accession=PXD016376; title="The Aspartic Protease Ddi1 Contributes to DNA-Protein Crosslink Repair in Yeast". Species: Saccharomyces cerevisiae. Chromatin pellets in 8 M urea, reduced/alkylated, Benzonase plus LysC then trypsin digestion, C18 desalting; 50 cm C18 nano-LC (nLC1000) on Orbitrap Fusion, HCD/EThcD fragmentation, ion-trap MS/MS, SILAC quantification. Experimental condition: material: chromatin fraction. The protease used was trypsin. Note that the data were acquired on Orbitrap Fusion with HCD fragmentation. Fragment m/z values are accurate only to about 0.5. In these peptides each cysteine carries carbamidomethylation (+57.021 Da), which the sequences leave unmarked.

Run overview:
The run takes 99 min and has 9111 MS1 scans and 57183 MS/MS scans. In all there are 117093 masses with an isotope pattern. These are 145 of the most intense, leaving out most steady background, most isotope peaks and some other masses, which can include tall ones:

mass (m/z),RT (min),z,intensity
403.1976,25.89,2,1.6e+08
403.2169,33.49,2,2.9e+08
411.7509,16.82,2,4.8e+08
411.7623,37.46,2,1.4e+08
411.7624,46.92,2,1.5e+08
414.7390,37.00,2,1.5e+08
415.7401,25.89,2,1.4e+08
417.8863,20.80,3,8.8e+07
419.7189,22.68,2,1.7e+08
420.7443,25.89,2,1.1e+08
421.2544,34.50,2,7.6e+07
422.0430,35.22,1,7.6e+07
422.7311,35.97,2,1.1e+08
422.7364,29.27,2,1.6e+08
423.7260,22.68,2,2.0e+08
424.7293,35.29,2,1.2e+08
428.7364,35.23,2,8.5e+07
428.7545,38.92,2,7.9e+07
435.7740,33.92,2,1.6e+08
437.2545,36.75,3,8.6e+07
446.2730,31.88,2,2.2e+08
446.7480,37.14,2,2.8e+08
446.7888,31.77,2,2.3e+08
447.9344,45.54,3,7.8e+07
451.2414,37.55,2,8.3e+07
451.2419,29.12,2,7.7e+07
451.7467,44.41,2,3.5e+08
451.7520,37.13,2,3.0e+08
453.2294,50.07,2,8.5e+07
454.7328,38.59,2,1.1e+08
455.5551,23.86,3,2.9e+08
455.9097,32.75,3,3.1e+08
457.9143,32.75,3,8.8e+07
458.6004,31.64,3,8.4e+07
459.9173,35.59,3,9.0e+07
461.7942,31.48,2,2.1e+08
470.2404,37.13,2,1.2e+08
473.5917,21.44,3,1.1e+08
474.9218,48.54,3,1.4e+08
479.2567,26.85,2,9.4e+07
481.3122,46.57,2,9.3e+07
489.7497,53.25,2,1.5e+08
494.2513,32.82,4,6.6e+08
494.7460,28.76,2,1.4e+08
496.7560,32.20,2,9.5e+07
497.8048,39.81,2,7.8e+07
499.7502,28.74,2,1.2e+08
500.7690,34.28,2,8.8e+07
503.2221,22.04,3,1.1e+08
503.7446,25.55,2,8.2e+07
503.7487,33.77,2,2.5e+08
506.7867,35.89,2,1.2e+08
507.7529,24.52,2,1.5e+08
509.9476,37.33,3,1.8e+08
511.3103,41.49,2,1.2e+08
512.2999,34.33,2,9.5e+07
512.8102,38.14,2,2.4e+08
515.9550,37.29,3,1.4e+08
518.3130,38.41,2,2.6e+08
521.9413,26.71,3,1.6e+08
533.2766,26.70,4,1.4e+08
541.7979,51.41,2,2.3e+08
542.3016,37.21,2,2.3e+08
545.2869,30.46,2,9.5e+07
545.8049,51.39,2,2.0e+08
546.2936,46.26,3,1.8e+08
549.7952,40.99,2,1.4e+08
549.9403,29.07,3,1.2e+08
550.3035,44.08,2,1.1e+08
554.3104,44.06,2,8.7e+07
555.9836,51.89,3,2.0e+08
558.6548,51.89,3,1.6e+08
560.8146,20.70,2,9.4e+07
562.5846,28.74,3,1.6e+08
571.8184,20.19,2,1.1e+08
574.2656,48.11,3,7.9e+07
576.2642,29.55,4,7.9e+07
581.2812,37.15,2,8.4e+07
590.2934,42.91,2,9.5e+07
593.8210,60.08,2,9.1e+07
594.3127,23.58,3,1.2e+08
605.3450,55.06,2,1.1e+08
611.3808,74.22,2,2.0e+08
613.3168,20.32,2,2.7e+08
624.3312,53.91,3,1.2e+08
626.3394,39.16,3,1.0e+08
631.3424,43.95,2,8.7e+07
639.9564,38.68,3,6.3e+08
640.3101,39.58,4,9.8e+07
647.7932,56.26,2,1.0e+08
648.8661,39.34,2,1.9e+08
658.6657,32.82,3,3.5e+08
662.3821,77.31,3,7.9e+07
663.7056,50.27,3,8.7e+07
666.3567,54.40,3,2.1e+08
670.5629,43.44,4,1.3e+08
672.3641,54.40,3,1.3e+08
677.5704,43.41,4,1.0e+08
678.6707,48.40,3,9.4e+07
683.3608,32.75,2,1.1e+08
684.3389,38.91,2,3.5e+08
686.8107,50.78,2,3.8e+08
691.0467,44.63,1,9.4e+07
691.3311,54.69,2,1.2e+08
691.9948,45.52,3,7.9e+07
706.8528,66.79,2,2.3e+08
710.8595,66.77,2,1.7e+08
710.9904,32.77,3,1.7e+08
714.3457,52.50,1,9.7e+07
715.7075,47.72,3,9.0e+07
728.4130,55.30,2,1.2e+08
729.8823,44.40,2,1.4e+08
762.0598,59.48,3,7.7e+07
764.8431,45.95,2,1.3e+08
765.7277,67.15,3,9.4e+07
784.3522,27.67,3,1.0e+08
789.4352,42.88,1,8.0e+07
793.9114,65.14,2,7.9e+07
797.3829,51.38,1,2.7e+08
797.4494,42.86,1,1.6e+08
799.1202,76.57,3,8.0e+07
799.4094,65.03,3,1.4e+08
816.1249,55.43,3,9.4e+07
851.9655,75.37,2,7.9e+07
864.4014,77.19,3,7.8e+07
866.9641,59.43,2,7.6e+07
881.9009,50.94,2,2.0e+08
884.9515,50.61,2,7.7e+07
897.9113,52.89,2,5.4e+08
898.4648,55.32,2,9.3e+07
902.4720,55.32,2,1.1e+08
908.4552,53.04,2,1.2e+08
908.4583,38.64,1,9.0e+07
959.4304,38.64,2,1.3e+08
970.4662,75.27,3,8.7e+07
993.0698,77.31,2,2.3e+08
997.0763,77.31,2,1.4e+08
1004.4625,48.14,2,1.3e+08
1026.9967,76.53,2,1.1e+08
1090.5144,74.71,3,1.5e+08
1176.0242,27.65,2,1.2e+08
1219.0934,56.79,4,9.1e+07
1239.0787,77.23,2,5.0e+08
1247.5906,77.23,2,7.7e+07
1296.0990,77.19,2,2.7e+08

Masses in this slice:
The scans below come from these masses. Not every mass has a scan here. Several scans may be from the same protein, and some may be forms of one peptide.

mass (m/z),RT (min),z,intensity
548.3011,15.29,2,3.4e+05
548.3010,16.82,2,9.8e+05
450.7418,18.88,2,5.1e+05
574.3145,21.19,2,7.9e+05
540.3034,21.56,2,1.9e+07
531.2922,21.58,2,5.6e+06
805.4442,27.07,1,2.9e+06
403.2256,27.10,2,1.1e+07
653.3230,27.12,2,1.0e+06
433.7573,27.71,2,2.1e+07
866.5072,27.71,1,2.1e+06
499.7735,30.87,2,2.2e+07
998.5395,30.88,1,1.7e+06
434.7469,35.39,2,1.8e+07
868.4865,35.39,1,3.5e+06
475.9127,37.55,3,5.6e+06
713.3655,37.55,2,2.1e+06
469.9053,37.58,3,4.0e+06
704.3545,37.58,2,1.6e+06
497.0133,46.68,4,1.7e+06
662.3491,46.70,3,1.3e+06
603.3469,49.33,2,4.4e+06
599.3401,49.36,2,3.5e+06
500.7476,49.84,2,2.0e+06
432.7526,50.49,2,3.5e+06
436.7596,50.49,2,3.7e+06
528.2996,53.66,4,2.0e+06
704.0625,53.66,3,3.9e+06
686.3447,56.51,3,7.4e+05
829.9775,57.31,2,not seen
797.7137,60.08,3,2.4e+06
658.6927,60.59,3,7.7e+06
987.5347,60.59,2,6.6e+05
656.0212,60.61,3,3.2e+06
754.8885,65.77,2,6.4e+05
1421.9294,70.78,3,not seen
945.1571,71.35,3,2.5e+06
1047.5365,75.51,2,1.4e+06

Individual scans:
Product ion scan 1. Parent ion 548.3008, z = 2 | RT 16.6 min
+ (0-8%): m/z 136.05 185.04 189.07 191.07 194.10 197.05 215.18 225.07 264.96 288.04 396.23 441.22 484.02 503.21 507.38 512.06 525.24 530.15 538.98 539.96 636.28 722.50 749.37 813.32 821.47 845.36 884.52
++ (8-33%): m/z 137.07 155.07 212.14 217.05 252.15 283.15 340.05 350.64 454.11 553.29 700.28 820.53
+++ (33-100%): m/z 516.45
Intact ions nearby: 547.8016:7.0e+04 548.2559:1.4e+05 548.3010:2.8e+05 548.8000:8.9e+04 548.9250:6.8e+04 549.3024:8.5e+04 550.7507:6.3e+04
Peak identities:
155.07 → y1+
212.14 → y2+
283.15 → y3+
396.23 → y4+
454.11 → b4+
553.29 → b5+
700.28 → b6+
350.64 → b6++
813.32 → b7+
884.52 → b8+
137.07 → y1-H2O+
194.10 → y2-H2O+
Likeliest peptide: R[Label:13C(6)15N(4)]ATDVM[Oxidation]LAGK[Label:13C(6)15N(2)]
ID confidence: high

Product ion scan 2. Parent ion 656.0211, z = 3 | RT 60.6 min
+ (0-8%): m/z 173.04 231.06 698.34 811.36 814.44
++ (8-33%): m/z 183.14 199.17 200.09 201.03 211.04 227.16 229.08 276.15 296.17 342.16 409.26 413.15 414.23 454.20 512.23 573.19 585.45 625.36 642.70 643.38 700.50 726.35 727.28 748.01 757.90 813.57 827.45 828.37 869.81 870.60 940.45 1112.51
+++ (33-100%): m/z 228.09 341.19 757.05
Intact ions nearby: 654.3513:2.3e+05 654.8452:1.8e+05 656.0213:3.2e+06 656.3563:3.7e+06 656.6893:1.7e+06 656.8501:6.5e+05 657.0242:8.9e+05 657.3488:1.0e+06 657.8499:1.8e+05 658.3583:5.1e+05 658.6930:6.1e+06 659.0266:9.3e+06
Peak identities:
276.15 → y2+
413.15 → y3+
512.23 → y4+
625.36 → y5+
726.35 → y6+
827.45 → y7+
940.45 → y8+
1112.51 → y10+
585.45 → y11++
642.70 → y12++
700.50 → y13++
757.05 → y14++
813.57 → y15++
869.81 → y16++
228.09 → b2+
341.19 → b3+
454.20 → b4+
748.01 → y14-H2O++
211.04 → b2-NH3+
414.23 → y3+ M+1
727.28 → y6+ M+1
828.37 → y7+ M+1
Likeliest peptide: LNLILDDGGDLTTLVHEK
ID confidence: high

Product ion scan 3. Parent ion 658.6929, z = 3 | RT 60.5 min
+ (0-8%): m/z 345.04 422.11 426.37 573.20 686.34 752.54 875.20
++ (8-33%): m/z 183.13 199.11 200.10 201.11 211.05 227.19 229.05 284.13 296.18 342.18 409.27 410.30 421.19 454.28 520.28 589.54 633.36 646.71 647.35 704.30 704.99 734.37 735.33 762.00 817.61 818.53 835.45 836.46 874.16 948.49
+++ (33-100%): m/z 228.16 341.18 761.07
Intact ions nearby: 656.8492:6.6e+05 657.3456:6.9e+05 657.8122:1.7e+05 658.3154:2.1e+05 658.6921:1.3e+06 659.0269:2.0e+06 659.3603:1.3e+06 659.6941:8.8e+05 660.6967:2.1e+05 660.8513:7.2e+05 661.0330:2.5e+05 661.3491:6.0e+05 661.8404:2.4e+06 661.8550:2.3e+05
Against scan 2, the neutral mass is about 8.02 Da heavier. Shared peaks include scan 2's b2+, b3+ and b4+. Shifted by that mass: that scan's y2+ to 284.13, y3+ to 421.19, y4+ to 520.28, y5+ to 633.36, y6+ to 734.37.
Peak identities:
284.13 → y2+
421.19 → y3+
520.28 → y4+
633.36 → y5+
734.37 → y6+
835.45 → y7+
948.49 → y8+
589.54 → y11++
646.71 → y12++
704.30 → y13++
761.07 → y14++
817.61 → y15++
874.16 → y16++
228.16 → b2+
341.18 → b3+
454.28 → b4+
426.37 → a4+
211.05 → b2-NH3+ or y3++
422.11 → y3+ M+1
735.33 → y6+ M+1
Likeliest peptide: LNLILDDGGDLTTLVHEK[Label:13C(6)15N(2)]
ID confidence: high

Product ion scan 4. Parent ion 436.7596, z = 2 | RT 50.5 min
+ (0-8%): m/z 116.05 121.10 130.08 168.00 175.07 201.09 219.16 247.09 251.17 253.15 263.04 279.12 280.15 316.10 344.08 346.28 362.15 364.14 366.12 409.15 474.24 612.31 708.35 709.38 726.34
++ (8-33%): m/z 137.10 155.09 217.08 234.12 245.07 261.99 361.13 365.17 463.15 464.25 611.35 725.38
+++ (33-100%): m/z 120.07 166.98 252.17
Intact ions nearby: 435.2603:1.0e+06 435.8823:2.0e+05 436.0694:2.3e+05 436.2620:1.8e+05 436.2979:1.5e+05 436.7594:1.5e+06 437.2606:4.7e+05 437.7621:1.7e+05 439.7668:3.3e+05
Peak identities:
155.09 → y1+
252.17 → y2+
365.17 → y3+
464.25 → y4+
611.35 → y5+
725.38 → y6+
261.99 → b2+
409.15 → b3+
137.10 → y1-H2O+
708.35 → y6-NH3+
245.07 → b2-NH3+
234.12 → a2+ or y2-H2O+
366.12 → y3+ M+1
612.31 → y5+ M+1
709.38 → y6-NH3+ M+1
726.34 → y6+ M+1
Likeliest peptide: FNFVLPK[Label:13C(6)15N(2)]
ID confidence: high

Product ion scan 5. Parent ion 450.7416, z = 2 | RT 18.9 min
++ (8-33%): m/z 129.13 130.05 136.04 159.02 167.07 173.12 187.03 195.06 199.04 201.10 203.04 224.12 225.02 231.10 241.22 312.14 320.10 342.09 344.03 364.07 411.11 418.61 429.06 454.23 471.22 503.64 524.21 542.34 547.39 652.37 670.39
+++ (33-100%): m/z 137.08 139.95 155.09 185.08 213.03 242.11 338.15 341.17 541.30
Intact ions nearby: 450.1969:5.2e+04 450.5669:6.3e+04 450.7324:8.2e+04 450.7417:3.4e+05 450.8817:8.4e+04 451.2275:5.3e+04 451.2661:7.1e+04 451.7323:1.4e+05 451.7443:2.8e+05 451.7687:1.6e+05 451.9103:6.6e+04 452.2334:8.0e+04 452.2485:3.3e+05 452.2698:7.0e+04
Peak identities:
155.09 → y1+
242.11 → y2+
341.17 → y3+
454.23 → y4+
541.30 → y5+
670.39 → y6+
231.10 → b2+
137.08 → y1-H2O+
224.12 → y2-H2O+
652.37 → y6-H2O+
213.03 → b2-H2O+
429.06 → b4-H2O+
203.04 → a2+
542.34 → y5+ M+1
Likeliest peptide: ETESLVSK[Label:13C(6)15N(2)]
ID confidence: high

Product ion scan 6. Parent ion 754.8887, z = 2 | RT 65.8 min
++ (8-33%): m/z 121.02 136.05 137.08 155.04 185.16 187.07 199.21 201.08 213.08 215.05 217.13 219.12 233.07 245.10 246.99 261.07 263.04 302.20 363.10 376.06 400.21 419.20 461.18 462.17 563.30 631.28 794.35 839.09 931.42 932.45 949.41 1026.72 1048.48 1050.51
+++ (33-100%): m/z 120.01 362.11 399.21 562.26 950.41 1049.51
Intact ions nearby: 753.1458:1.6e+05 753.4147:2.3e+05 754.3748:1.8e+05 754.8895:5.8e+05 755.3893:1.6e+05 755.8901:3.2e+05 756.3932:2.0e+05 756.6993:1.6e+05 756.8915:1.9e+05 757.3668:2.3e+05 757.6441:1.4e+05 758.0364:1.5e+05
Peak identities:
155.04 → y1+
302.20 → y2+
399.21 → y3+
562.26 → y4+
949.41 → y7+
1048.48 → y8+
215.05 → b2+
362.11 → b3+
461.18 → b4+
931.42 → y7-H2O+
932.45 → y7-NH3+
187.07 → a2+
120.01 → imm F
136.05 → imm Y
400.21 → y3+ M+1
563.30 → y4+ M+1
Likeliest peptide: VDFVVCNLYPFK[Label:13C(6)15N(2)]
ID confidence: high

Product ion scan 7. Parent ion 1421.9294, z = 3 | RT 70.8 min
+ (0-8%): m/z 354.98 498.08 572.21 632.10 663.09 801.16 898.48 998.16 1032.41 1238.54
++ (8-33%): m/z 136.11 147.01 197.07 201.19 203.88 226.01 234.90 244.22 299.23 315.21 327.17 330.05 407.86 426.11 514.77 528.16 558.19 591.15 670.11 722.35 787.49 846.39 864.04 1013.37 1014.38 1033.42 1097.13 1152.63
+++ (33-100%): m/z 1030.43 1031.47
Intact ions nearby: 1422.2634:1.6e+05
Peak identities:
147.01 → y1+
244.22 → y2+
315.21 → y3+
558.19 → y5+
846.39 → y8+
1030.43 → y10+
327.17 → b2+
426.11 → b3+
898.48 → b7+
1013.37 → b8+
136.11 → imm Y
1031.47 → y10+ M+1
Likeliest peptide: YYVENNDDPDFIEYDTIYEDMGCEIQPSSSNNEAPK with an M+2 precursor
ID confidence: fairly high

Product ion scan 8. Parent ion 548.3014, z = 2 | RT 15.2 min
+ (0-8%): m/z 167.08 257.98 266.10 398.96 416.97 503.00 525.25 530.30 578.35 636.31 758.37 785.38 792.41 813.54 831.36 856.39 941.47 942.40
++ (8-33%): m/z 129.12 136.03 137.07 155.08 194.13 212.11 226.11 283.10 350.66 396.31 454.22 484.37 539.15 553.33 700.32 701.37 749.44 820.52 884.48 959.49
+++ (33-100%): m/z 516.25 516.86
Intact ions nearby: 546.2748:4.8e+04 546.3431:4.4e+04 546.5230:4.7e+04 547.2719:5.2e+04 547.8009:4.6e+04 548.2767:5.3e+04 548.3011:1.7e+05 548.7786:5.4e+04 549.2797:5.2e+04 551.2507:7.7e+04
Same precursor as scan 1. Recurring here: scan 1's b6+, b6++, b7+, b8+, y1+, y2+, y3+ and y4+.
Peak identities:
155.08 → y1+
212.11 → y2+
283.10 → y3+
396.31 → y4+
454.22 → b4+
553.33 → b5+
700.32 → b6+
350.66 → b6++
813.54 → b7+
884.48 → b8+
941.47 → b9+
137.07 → y1-H2O+
194.13 → y2-H2O+
266.10 → y3-NH3+
785.38 → a7+
856.39 → a8+
539.15 → prec-H2O++
701.37 → b6+ M+1
Likeliest peptide: R[Label:13C(6)15N(4)]ATDVM[Oxidation]LAGK[Label:13C(6)15N(2)]
ID confidence: high

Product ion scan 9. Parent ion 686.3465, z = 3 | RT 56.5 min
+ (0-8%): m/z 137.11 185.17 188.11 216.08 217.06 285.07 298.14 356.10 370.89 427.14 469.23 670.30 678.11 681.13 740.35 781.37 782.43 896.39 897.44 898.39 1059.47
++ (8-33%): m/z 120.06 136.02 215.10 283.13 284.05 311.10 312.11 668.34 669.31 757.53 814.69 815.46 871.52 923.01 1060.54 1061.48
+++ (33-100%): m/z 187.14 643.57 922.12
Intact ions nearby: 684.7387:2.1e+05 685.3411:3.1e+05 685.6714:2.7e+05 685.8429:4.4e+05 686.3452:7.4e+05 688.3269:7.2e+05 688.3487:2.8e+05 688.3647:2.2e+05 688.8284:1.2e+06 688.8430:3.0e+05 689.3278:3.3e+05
Peak identities:
185.17 → y1+
740.35 → y6+
370.89 → y6++
643.57 → y11++
757.53 → y13++
814.69 → y14++
871.52 → y15++
922.12 → y16++
215.10 → b2+
298.14 → b3-H2O+
187.14 → a2+
120.06 → imm F
Likeliest peptide: TITIDLDPGFEDGR[Label:13C(6)15N(4)]QFGR[Label:13C(6)15N(4)]
ID confidence: fairly high

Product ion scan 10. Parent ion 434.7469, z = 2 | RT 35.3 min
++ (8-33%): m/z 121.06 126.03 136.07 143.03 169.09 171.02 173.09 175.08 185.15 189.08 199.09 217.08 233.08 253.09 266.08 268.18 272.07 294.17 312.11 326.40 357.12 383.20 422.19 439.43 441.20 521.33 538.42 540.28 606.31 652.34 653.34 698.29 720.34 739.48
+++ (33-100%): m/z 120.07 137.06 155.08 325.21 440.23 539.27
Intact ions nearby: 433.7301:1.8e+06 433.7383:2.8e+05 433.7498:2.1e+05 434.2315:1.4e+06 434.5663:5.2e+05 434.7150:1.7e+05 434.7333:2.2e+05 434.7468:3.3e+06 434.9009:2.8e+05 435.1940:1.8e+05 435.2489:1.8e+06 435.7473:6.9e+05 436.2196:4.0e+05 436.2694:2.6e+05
Peak identities:
155.08 → y1+
268.18 → y2+
325.21 → y3+
440.23 → y4+
539.27 → y5+
652.34 → y6+
739.48 → y7+
217.08 → b2+
137.06 → y1-H2O+
422.19 → y4-H2O+
521.33 → y5-H2O+
199.09 → b2-H2O+
312.11 → b3-H2O+
189.08 → a2+
441.20 → y4+ M+1
540.28 → y5+ M+1
653.34 → y6+ M+1
Likeliest peptide: ESLVDGIK[Label:13C(6)15N(2)]
ID confidence: high

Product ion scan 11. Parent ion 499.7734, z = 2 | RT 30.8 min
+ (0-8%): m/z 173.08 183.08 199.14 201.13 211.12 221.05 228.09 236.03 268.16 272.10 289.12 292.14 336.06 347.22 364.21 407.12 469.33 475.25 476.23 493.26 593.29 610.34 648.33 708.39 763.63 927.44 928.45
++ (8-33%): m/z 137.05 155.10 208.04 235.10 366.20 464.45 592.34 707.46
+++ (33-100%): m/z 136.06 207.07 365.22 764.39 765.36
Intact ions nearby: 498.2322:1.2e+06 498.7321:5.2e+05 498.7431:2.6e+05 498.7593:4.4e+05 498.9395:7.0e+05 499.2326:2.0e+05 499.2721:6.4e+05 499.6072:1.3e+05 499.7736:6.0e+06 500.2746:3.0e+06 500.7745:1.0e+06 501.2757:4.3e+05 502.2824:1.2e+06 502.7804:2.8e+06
Peak identities:
155.10 → y1+
268.16 → y2+
365.22 → y3+
493.26 → y4+
592.34 → y5+
707.46 → y6+
764.39 → y7+
927.44 → y8+
464.45 → y8++
235.10 → b2+
292.14 → b3+
407.12 → b4+
347.22 → y3-H2O+
475.25 → y4-H2O+
476.23 → y4-NH3+
207.07 → a2+
136.06 → imm Y
366.20 → y3+ M+1
593.29 → y5+ M+1
708.39 → y6+ M+1
765.36 → y7+ M+1
928.45 → y8+ M+1
Likeliest peptide: AYGDVQPLK[Label:13C(6)15N(2)]
ID confidence: high

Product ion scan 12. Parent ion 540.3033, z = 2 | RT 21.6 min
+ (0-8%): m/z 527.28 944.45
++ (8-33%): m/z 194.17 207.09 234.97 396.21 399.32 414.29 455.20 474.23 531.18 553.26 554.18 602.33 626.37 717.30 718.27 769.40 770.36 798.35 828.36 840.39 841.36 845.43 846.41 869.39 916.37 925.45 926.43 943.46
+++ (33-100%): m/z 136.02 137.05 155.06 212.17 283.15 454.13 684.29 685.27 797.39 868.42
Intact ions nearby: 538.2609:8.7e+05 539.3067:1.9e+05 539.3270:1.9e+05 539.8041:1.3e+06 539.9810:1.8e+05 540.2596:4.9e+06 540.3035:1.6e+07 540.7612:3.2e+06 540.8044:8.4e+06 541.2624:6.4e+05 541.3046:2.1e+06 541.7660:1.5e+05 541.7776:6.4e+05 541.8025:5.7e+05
Against scan 1, this peptide measures about 15.99 Da lighter. Shared peaks include scan 1's b4+, b5+, y1+, y2+, y3+ and y4+. Moved by the same mass: that scan's b6+ to 684.29, b7+ to 797.39, b8+ to 868.42.
Peak identities:
155.06 → y1+
212.17 → y2+
283.15 → y3+
396.21 → y4+
527.28 → y5+
626.37 → y6+
454.13 → b4+
553.26 → b5+
684.29 → b6+
797.39 → b7+
399.32 → b7++
868.42 → b8+
925.45 → b9+
137.05 → y1-H2O+
194.17 → y2-H2O+
769.40 → a7+
840.39 → a8+
531.18 → prec-H2O++
455.20 → b4+ M+1
554.18 → b5+ M+1
685.27 → b6+ M+1
798.35 → b7+ M+1
869.39 → b8+ M+1
926.43 → b9+ M+1
Likeliest peptide: R[Label:13C(6)15N(4)]ATDVMLAGK[Label:13C(6)15N(2)]
ID confidence: high

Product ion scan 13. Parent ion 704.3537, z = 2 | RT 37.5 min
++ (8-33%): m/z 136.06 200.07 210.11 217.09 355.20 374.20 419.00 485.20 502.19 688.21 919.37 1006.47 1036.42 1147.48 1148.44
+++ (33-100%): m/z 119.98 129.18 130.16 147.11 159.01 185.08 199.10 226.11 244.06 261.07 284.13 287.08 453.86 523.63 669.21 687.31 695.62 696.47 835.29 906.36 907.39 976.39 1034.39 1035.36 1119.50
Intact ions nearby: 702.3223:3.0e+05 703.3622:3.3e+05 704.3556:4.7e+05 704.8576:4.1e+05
Peak identities:
147.11 → y1+
261.07 → y2+
374.20 → y3+
287.08 → y5++
835.29 → b6+
1034.39 → b8+
1147.48 → b9+
355.20 → b3-H2O+
1006.47 → a8+
453.86 → y7++ or b7++
485.20 → y4-NH3+ or b4-NH3+
502.19 → y4+ or b4+
906.36 → y7+ or b7+
695.62 → prec-H2O++
119.98 → imm F
159.01 → imm W
Likeliest peptide: ERSEWFAQINK
ID confidence: high

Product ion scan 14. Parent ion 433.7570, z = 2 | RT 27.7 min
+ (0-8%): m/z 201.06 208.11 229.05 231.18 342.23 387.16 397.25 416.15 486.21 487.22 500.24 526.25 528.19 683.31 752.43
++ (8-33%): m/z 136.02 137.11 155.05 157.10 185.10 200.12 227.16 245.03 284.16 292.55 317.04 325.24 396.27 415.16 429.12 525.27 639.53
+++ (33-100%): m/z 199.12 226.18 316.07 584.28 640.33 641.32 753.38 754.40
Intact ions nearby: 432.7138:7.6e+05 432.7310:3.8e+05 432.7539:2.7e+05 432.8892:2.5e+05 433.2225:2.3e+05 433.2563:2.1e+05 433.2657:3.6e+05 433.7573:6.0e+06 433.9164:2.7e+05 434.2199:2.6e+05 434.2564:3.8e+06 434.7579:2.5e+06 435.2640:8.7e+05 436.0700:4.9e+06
Peak identities:
155.05 → y1+
226.18 → y2+
325.24 → y3+
396.27 → y4+
525.27 → y5+
640.33 → y6+
753.38 → y7+
227.16 → b2+
342.23 → b3+
137.11 → y1-H2O+
208.11 → y2-H2O+
199.12 → a2+
397.25 → y4+ M+1
526.25 → y5+ M+1
754.40 → y7+ M+1
Likeliest peptide: ILDEAVAK[Label:13C(6)15N(2)]
ID confidence: high

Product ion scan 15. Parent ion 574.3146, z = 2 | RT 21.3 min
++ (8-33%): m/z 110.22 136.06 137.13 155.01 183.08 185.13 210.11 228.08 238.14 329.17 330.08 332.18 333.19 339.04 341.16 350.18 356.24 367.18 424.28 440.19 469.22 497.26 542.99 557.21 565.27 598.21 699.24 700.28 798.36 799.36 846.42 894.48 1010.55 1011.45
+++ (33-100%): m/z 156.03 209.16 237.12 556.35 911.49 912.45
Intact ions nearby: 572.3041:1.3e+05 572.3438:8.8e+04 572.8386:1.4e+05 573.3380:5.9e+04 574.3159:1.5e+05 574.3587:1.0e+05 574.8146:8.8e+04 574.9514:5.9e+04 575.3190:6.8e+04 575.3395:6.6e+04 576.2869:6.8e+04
Peak identities:
156.03 → y1+
341.16 → y3+
440.19 → y4+
497.26 → y5+
598.21 → y6+
699.24 → y7+
798.36 → y8+
911.49 → y9+
1010.55 → y10+
237.12 → b2+
350.18 → b3+
894.48 → y9-NH3+
332.18 → b3-H2O+
846.42 → b9-H2O+
209.16 → a2+
565.27 → prec-H2O++
700.28 → y7+ M+1
799.36 → y8+ M+1
912.45 → y9+ M+1
Likeliest peptide: HVIVTTGVGQH
ID confidence: high

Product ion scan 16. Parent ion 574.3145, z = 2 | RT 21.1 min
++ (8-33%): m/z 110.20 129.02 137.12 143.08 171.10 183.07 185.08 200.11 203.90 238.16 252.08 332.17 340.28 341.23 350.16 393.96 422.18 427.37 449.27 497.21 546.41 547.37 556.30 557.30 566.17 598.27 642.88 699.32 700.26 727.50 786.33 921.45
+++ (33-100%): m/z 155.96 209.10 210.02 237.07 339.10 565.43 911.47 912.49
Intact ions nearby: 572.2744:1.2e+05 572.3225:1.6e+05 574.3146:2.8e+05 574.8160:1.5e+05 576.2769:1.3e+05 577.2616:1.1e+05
The same precursor as scan 15 and at about the same time. Shared peaks include scan 15's b2+, b3+, y1+, y5+, y6+, y7+ and y9+.
Peak identities:
155.96 → y1+
497.21 → y5+
598.27 → y6+
699.32 → y7+
911.47 → y9+
237.07 → b2+
350.16 → b3+
449.27 → b4+
422.18 → y4-H2O+
332.17 → b3-H2O+
209.10 → a2+
341.23 → y3+ or y7-H2O++
565.43 → prec-H2O++
Likeliest peptide: HVIVTTGVGQH
ID confidence: high

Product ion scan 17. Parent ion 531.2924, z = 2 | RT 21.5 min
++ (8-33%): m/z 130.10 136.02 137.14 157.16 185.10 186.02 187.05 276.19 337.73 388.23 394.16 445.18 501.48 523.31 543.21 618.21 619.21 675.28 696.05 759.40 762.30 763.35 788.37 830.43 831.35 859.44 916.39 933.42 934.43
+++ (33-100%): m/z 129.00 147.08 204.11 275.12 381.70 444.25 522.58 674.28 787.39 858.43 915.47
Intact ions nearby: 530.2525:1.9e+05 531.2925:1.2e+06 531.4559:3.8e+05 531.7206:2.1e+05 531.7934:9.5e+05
Peak identities:
147.08 → y1+
204.11 → y2+
275.12 → y3+
388.23 → y4+
618.21 → y6+
444.25 → b4+
543.21 → b5+
674.28 → b6+
337.73 → b6++
787.39 → b7+
394.16 → b7++
858.43 → b8+
915.47 → b9+
186.02 → y2-H2O+
759.40 → a7+
830.43 → a8+
129.00 → a1+ or y1-H2O+
522.58 → prec-H2O++
445.18 → b4+ M+1
675.28 → b6+ M+1
788.37 → b7+ M+1
859.44 → b8+ M+1
916.39 → b9+ M+1
Likeliest peptide: RATDVMLAGK
ID confidence: high

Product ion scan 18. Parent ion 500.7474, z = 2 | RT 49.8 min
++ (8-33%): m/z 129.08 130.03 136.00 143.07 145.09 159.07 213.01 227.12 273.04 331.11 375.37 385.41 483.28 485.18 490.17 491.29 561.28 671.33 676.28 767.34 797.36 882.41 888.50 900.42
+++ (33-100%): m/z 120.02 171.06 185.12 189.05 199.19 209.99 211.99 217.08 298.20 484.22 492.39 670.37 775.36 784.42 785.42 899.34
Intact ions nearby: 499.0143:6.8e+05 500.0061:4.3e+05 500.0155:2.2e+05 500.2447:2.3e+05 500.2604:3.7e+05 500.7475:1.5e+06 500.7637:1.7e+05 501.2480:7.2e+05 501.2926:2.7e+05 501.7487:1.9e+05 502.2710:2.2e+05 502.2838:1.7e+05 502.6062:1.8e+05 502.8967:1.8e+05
Peak identities:
185.12 → y1+
298.20 → y2+
484.22 → y3+
670.37 → y4+
784.42 → y5+
899.34 → y6+
217.08 → b2+
331.11 → b3+
767.34 → y5-NH3+
882.41 → y6-NH3+
189.05 → a2+
159.07 → imm W
485.18 → y3+ M+1
671.33 → y4+ M+1
785.42 → y5+ M+1
900.42 → y6+ M+1
Likeliest peptide: TDNWWLR[Label:13C(6)15N(4)]
ID confidence: high

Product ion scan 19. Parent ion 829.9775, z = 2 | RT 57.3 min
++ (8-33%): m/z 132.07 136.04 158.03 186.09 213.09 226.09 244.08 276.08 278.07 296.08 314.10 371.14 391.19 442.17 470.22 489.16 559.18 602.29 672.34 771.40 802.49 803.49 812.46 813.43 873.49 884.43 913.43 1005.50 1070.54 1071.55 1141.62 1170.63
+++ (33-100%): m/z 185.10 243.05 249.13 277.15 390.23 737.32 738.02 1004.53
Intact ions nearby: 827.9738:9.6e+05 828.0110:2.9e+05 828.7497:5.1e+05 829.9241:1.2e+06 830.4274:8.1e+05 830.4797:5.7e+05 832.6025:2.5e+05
Peak identities:
390.23 → y3+
489.16 → y4+
602.29 → y5+
802.49 → y7+
672.34 → b6+
1170.63 → b11+
1141.62 → y11-H2O+
391.19 → y3+ M+1
Likeliest peptide: AWEITAGKLSLVDKK
ID confidence: fairly high

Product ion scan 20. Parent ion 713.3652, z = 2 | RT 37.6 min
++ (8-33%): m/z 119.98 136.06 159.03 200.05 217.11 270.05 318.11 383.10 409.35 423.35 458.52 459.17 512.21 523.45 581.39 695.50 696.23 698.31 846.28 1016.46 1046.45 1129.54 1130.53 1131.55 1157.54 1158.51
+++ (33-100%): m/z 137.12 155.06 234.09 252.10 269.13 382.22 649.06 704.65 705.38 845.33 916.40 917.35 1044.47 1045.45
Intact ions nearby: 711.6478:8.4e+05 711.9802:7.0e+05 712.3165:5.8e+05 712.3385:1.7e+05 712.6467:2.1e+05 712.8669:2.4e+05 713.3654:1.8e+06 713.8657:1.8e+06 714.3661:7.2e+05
Peak identities:
155.06 → y1+
269.13 → y2+
382.22 → y3+
581.39 → y5+
1130.53 → y9+
649.06 → y10++
512.21 → b4+
698.31 → b5+
845.33 → b6+
423.35 → b6++
916.40 → b7+
1044.47 → b8+
1157.54 → b9+
137.12 → y1-H2O+
252.10 → y2-NH3+
1016.46 → a8+
1129.54 → a9+
704.65 → prec-H2O++
119.98 → imm F
159.03 → imm W
846.28 → b6+ M+1
917.35 → b7+ M+1
1131.55 → y9+ M+1
Likeliest peptide: ER[Label:13C(6)15N(4)]SEWFAQINK[Label:13C(6)15N(2)]
ID confidence: high

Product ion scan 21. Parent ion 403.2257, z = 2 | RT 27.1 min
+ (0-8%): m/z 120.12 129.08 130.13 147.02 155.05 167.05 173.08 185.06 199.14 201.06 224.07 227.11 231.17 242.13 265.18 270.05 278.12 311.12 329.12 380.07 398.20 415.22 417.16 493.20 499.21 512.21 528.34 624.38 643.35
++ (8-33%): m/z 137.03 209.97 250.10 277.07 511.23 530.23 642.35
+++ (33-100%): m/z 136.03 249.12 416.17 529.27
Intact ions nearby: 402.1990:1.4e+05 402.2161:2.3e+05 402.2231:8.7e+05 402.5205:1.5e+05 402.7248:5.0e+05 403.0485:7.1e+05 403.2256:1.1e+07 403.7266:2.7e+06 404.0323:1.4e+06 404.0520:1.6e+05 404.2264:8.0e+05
Peak identities:
185.06 → y1+
242.13 → y2+
329.12 → y3+
416.17 → y4+
529.27 → y5+
642.35 → y6+
277.07 → b2+
167.05 → y1-H2O+
224.07 → y2-H2O+
311.12 → y3-H2O+
398.20 → y4-H2O+
511.23 → y5-H2O+
249.12 → a2+
417.16 → y4+ M+1
530.23 → y5+ M+1
643.35 → y6+ M+1
Likeliest peptide: YLLSSGR[Label:13C(6)15N(4)]
ID confidence: high

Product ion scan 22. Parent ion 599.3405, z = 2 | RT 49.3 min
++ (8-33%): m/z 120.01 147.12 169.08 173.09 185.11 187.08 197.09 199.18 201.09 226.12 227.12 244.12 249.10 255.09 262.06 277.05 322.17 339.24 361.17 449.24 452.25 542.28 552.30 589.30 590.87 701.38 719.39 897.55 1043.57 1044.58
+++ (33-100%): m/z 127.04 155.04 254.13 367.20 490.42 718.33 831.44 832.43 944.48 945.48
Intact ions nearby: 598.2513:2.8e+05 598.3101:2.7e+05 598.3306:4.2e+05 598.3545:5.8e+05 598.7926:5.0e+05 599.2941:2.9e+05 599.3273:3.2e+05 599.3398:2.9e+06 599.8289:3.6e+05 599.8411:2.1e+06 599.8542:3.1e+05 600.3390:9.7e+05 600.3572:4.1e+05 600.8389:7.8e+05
Peak identities:
147.12 → y1+
262.06 → y2+
361.17 → y3+
490.42 → y4+
589.30 → y5+
718.33 → y6+
831.44 → y7+
944.48 → y8+
1043.57 → y9+
155.04 → b2+
254.13 → b3+
367.20 → b4+
244.12 → y2-H2O+
701.38 → y6-NH3+
127.04 → a2+
226.12 → a3+
339.24 → a4+
452.25 → a5+
719.39 → y6+ M+1
832.43 → y7+ M+1
945.48 → y8+ M+1
1044.58 → y9+ M+1
Likeliest peptide: GPVLLEVEVDK
ID confidence: high

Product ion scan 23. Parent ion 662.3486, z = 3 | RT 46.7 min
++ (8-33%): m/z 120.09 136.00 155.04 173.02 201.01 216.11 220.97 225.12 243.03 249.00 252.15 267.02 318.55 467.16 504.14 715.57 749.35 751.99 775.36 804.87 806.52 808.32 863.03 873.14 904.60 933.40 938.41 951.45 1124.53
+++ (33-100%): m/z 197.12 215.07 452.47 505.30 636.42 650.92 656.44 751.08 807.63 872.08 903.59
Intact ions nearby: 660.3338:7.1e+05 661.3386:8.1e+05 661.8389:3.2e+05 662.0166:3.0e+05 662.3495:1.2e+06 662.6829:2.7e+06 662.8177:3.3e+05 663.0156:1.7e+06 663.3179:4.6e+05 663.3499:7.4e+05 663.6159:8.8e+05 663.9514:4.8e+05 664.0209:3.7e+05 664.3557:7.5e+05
Peak identities:
155.04 → y1+
505.30 → y4+
636.42 → y5+
749.35 → y6+
806.52 → y7+
903.59 → y8+
452.47 → y8++
650.92 → y11++
715.57 → y12++
751.08 → y13++
807.63 → y14++
872.08 → y15++
951.45 → b8+
863.03 → y15-H2O++
225.12 → b2-H2O+
933.40 → b8-H2O+
215.07 → a2+
243.03 → b2+ or b4++
656.44 → prec-H2O+++
904.60 → y8+ M+1
Likeliest peptide: EIELAEHEMPGLMAIR[Label:13C(6)15N(4)]K[Label:13C(6)15N(2)]
ID confidence: high

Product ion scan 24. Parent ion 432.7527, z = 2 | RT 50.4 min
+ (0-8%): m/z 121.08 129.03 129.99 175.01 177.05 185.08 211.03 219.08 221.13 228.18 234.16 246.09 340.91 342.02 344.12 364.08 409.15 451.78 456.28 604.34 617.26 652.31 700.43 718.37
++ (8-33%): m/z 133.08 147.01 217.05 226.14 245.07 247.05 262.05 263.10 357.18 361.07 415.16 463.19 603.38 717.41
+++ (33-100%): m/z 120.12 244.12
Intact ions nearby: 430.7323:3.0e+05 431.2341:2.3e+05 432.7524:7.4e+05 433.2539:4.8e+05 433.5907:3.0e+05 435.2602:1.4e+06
Against scan 4, this peptide measures about 8.01 Da lighter. Shared peaks include that scan's b2+ and b3+. Shifted by that mass: scan 4's y1+ to 147.01, y2+ to 244.12, y3+ to 357.18, y4+ to 456.28, y5+ to 603.38.
Peak identities:
147.01 → y1+
244.12 → y2+
357.18 → y3+
456.28 → y4+
603.38 → y5+
717.41 → y6+
262.05 → b2+
409.15 → b3+
718.37 → b6+
129.03 → y1-H2O+
226.14 → y2-H2O+
234.16 → a2+
Likeliest peptide: FNFVLPK
ID confidence: high

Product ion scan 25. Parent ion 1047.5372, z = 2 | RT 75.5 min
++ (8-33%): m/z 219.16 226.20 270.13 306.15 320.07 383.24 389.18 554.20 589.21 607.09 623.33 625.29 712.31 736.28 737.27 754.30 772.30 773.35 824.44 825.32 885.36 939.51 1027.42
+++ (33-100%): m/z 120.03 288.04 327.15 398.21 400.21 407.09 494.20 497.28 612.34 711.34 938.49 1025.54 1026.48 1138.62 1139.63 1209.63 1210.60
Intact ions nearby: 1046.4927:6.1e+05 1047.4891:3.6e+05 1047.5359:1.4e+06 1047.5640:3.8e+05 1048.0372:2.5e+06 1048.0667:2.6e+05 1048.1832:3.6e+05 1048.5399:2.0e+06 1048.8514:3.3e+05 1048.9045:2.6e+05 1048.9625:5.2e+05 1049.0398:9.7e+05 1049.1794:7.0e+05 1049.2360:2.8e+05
Peak identities:
226.20 → y2+
327.15 → y3+
398.21 → y4+
497.28 → y5+
612.34 → y6+
711.34 → y7+
824.44 → y8+
938.49 → y9+
1025.54 → y10+
1138.62 → y11+
1209.63 → y12+
219.16 → b2+
306.15 → b3+
625.29 → b6+
772.30 → b7+
885.36 → b8+
288.04 → b3-H2O+
607.09 → b6-H2O+
754.30 → b7-H2O+
120.03 → imm F
939.51 → y9+ M+1
1026.48 → y10+ M+1
1139.63 → y11+ M+1
Likeliest peptide: MSSFGDFIALSNIVDVATAK[Label:13C(6)15N(2)]
ID confidence: high

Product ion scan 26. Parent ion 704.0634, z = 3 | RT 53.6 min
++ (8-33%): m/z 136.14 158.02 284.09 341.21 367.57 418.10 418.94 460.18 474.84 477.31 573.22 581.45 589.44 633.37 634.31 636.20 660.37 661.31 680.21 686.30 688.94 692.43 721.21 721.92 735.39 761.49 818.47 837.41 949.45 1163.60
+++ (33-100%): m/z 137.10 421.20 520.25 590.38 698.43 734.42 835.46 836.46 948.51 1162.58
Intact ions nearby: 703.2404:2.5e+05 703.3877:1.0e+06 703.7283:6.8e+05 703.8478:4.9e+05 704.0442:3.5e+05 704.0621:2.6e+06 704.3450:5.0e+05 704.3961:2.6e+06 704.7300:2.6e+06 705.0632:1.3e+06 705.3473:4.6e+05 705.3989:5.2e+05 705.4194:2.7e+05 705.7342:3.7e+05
Against scan 3, the neutral mass is about 136.11 Da heavier. Recurring here: scan 3's y2+, y3+, y4+, y5+, y6+, y7+, y8+ and y11++. Shifted by that mass: scan 3's b3+ to 477.31 (b4+ here), b4+ to 590.38 (b5+ here).
Peak identities:
284.09 → y2+
421.20 → y3+
520.25 → y4+
633.37 → y5+
734.42 → y6+
835.46 → y7+
948.51 → y8+
474.84 → y8++
589.44 → y11++
477.31 → b4+
590.38 → b5+
818.47 → b7+
1162.58 → b11+
688.94 → b13++
137.10 → y1-H2O+
460.18 → b4-NH3+
735.39 → y6+ M+1
836.46 → y7+ M+1
949.45 → y8+ M+1
1163.60 → b11+ M+1
Likeliest peptide: K[Label:13C(6)15N(2)]LNLILDDGGDLTTLVHEK[Label:13C(6)15N(2)]
ID confidence: high

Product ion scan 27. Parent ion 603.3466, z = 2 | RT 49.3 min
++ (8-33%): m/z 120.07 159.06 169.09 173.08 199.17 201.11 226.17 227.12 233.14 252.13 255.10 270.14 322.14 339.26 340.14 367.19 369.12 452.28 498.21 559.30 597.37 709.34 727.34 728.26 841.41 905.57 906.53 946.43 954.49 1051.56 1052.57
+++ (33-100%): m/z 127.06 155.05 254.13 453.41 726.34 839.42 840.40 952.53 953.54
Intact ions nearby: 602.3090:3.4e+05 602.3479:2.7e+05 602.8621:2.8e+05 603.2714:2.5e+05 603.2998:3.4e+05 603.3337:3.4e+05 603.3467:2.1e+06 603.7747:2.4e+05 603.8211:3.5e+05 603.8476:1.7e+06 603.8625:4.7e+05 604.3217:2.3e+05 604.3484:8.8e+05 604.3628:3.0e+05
Against scan 22, the neutral mass is about 8.01 Da heavier. The peaks in common include scan 22's b3+ and b4+. Shifted by that mass: that scan's y2+ to 270.14, y3+ to 369.12, y4+ to 498.21, y5+ to 597.37, y6+ to 726.34.
Peak identities:
270.14 → y2+
369.12 → y3+
498.21 → y4+
597.37 → y5+
726.34 → y6+
839.42 → y7+
952.53 → y8+
254.13 → b3+
367.19 → b4+
252.13 → y2-H2O+
709.34 → y6-NH3+
127.06 → a2+
226.17 → a3+
339.26 → a4+
452.28 → a5+
155.05 → y1+ or b2+
1051.56 → y9+ or b10+
727.34 → y6+ M+1
Likeliest peptide: GPVLLEVEVDK[Label:13C(6)15N(2)]
ID confidence: high

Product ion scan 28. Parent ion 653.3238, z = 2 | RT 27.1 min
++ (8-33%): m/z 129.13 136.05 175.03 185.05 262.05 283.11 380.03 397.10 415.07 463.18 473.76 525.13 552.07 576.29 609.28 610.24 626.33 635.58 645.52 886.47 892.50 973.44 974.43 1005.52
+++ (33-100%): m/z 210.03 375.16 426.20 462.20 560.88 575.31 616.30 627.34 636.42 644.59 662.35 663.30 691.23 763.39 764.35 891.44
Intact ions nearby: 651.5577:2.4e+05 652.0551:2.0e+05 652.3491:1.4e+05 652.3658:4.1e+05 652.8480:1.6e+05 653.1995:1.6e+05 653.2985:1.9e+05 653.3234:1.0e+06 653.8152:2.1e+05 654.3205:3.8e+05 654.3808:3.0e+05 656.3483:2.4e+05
Peak identities:
175.03 → y1+
375.16 → y3+
462.20 → y4+
575.31 → y5+
662.35 → y6+
763.39 → y7+
891.44 → y8+
1005.52 → y9+
415.07 → b4+
283.11 → b3-H2O+
397.10 → b4-H2O+
525.13 → b5-H2O+
644.59 → prec-H2O++
463.18 → y4+ M+1
663.30 → y6+ M+1
764.35 → y7+ M+1
892.50 → y8+ M+1
Likeliest peptide: EGNNQTSLSSIR
ID confidence: high

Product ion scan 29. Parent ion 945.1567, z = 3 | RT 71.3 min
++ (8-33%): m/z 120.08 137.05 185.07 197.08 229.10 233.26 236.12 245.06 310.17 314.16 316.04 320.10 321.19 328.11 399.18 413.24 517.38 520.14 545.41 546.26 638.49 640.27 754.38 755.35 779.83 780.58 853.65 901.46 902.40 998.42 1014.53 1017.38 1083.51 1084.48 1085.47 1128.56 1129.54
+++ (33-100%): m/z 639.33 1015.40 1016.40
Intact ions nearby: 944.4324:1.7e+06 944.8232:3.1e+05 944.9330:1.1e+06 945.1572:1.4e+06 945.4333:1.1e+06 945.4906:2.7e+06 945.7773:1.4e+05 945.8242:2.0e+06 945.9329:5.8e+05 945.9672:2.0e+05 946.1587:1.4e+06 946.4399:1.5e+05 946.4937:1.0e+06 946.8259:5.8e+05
Peak identities:
185.07 → y1+
314.16 → y2+
413.24 → y3+
639.33 → y5+
320.10 → y5++
754.38 → y6+
901.46 → y7+
1015.40 → y8+
1128.56 → y9+
638.49 → y10++
236.12 → b2+
545.41 → b5+
779.83 → b16++
853.65 → b17++
998.42 → y8-NH3+
517.38 → a5+
120.08 → imm F
640.27 → y5+ M+1
755.35 → y6+ M+1
902.40 → y7+ M+1
1016.40 → y8+ M+1
1129.54 → y9+ M+1
Likeliest peptide: K[Label:13C(6)15N(2)]VPVLPMVAGGSGLDEFINFDPEVER[Label:13C(6)15N(4)]
ID confidence: fairly high

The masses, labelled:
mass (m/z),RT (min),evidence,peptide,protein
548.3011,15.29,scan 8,R[Label:13C(6)15N(4)]ATDVM[Oxidation]LAGK[Label:13C(6)15N(2)],SAH1
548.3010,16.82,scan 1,R[Label:13C(6)15N(4)]ATDVM[Oxidation]LAGK[Label:13C(6)15N(2)],SAH1
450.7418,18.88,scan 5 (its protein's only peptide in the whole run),ETESLVSK[Label:13C(6)15N(2)],ATP7 (rests on one peptide)
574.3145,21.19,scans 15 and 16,HVIVTTGVGQH,ILV2
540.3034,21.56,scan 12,R[Label:13C(6)15N(4)]ATDVMLAGK[Label:13C(6)15N(2)],SAH1
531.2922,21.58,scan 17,RATDVMLAGK,SAH1
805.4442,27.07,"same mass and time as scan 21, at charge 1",YLLSSGR[Label:13C(6)15N(4)],SAH1
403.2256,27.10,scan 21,YLLSSGR[Label:13C(6)15N(4)],SAH1
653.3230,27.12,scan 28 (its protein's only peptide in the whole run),EGNNQTSLSSIR,NOT5 (rests on one peptide)
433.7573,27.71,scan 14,ILDEAVAK[Label:13C(6)15N(2)],SAH1
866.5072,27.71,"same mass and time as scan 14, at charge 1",ILDEAVAK[Label:13C(6)15N(2)],SAH1
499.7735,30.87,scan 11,AYGDVQPLK[Label:13C(6)15N(2)],SAH1
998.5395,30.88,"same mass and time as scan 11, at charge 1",AYGDVQPLK[Label:13C(6)15N(2)],SAH1
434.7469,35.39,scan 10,ESLVDGIK[Label:13C(6)15N(2)],SAH1
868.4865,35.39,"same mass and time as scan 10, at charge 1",ESLVDGIK[Label:13C(6)15N(2)],SAH1
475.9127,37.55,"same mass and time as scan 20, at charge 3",ER[Label:13C(6)15N(4)]SEWFAQINK[Label:13C(6)15N(2)],ILV2
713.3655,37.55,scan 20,ER[Label:13C(6)15N(4)]SEWFAQINK[Label:13C(6)15N(2)],ILV2
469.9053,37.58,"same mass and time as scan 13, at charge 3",ERSEWFAQINK,ILV2
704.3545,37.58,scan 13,ERSEWFAQINK,ILV2
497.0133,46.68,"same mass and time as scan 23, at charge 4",EIELAEHEMPGLMAIR[Label:13C(6)15N(4)]K[Label:13C(6)15N(2)],SAH1
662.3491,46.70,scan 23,EIELAEHEMPGLMAIR[Label:13C(6)15N(4)]K[Label:13C(6)15N(2)],SAH1
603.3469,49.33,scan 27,GPVLLEVEVDK[Label:13C(6)15N(2)],ILV2
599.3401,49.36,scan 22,GPVLLEVEVDK,ILV2
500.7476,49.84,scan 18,TDNWWLR[Label:13C(6)15N(4)],ADE16
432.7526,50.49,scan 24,FNFVLPK,ILV2
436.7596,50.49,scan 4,FNFVLPK[Label:13C(6)15N(2)],ILV2
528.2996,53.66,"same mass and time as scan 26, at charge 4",K[Label:13C(6)15N(2)]LNLILDDGGDLTTLVHEK[Label:13C(6)15N(2)],SAH1
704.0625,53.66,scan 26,K[Label:13C(6)15N(2)]LNLILDDGGDLTTLVHEK[Label:13C(6)15N(2)],SAH1
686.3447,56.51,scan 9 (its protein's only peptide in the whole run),TITIDLDPGFEDGR[Label:13C(6)15N(4)]QFGR[Label:13C(6)15N(4)],CBC2 (rests on one peptide)
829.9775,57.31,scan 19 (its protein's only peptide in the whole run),AWEITAGKLSLVDKK,RTT10 (rests on one peptide)
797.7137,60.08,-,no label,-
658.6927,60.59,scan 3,LNLILDDGGDLTTLVHEK[Label:13C(6)15N(2)],SAH1
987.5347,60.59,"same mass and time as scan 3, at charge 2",LNLILDDGGDLTTLVHEK[Label:13C(6)15N(2)],SAH1
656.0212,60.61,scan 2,LNLILDDGGDLTTLVHEK,SAH1
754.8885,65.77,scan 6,VDFVVCNLYPFK[Label:13C(6)15N(2)],ADE16
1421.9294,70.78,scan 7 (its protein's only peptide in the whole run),YYVENNDDPDFIEYDTIYEDMGCEIQPSSSNNEAPK with an M+2 precursor,NOT5 (rests on one peptide)
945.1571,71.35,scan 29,K[Label:13C(6)15N(2)]VPVLPMVAGGSGLDEFINFDPEVER[Label:13C(6)15N(4)],ILV2
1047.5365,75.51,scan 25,MSSFGDFIALSNIVDVATAK[Label:13C(6)15N(2)],ADE16

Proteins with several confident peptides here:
- Scans 1, 2, 3, 8, 10, 11, 12, 14, 17, 21, 23 and 26: 8 peptides of Adenosylhomocysteinase (SAH1, P39954). These scans cover residues 22-47, 127-145, 200-217, 331-337 and 406-413 of its 449 residues.
- Scans 4, 13, 15, 16, 20, 22, 24, 27 and 29: 5 peptides of Acetolactate synthase catalytic subunit, mitochondrial (ILV2, P07342). These scans cover residues 131-137, 443-453, 490-500 and 637-673 of its 687 residues.
- Scans 6, 18 and 25: 3 peptides of Bifunctional purine biosynthesis protein ADE16 (ADE16, P54113). These scans cover residues 97-108, 311-330 and 461-467 of its 591 residues.
- Scans 7 and 28: 2 peptides of General negative regulator of transcription subunit 5 (NOT5, Q12514). These scans cover residues 190-237 of its 560 residues.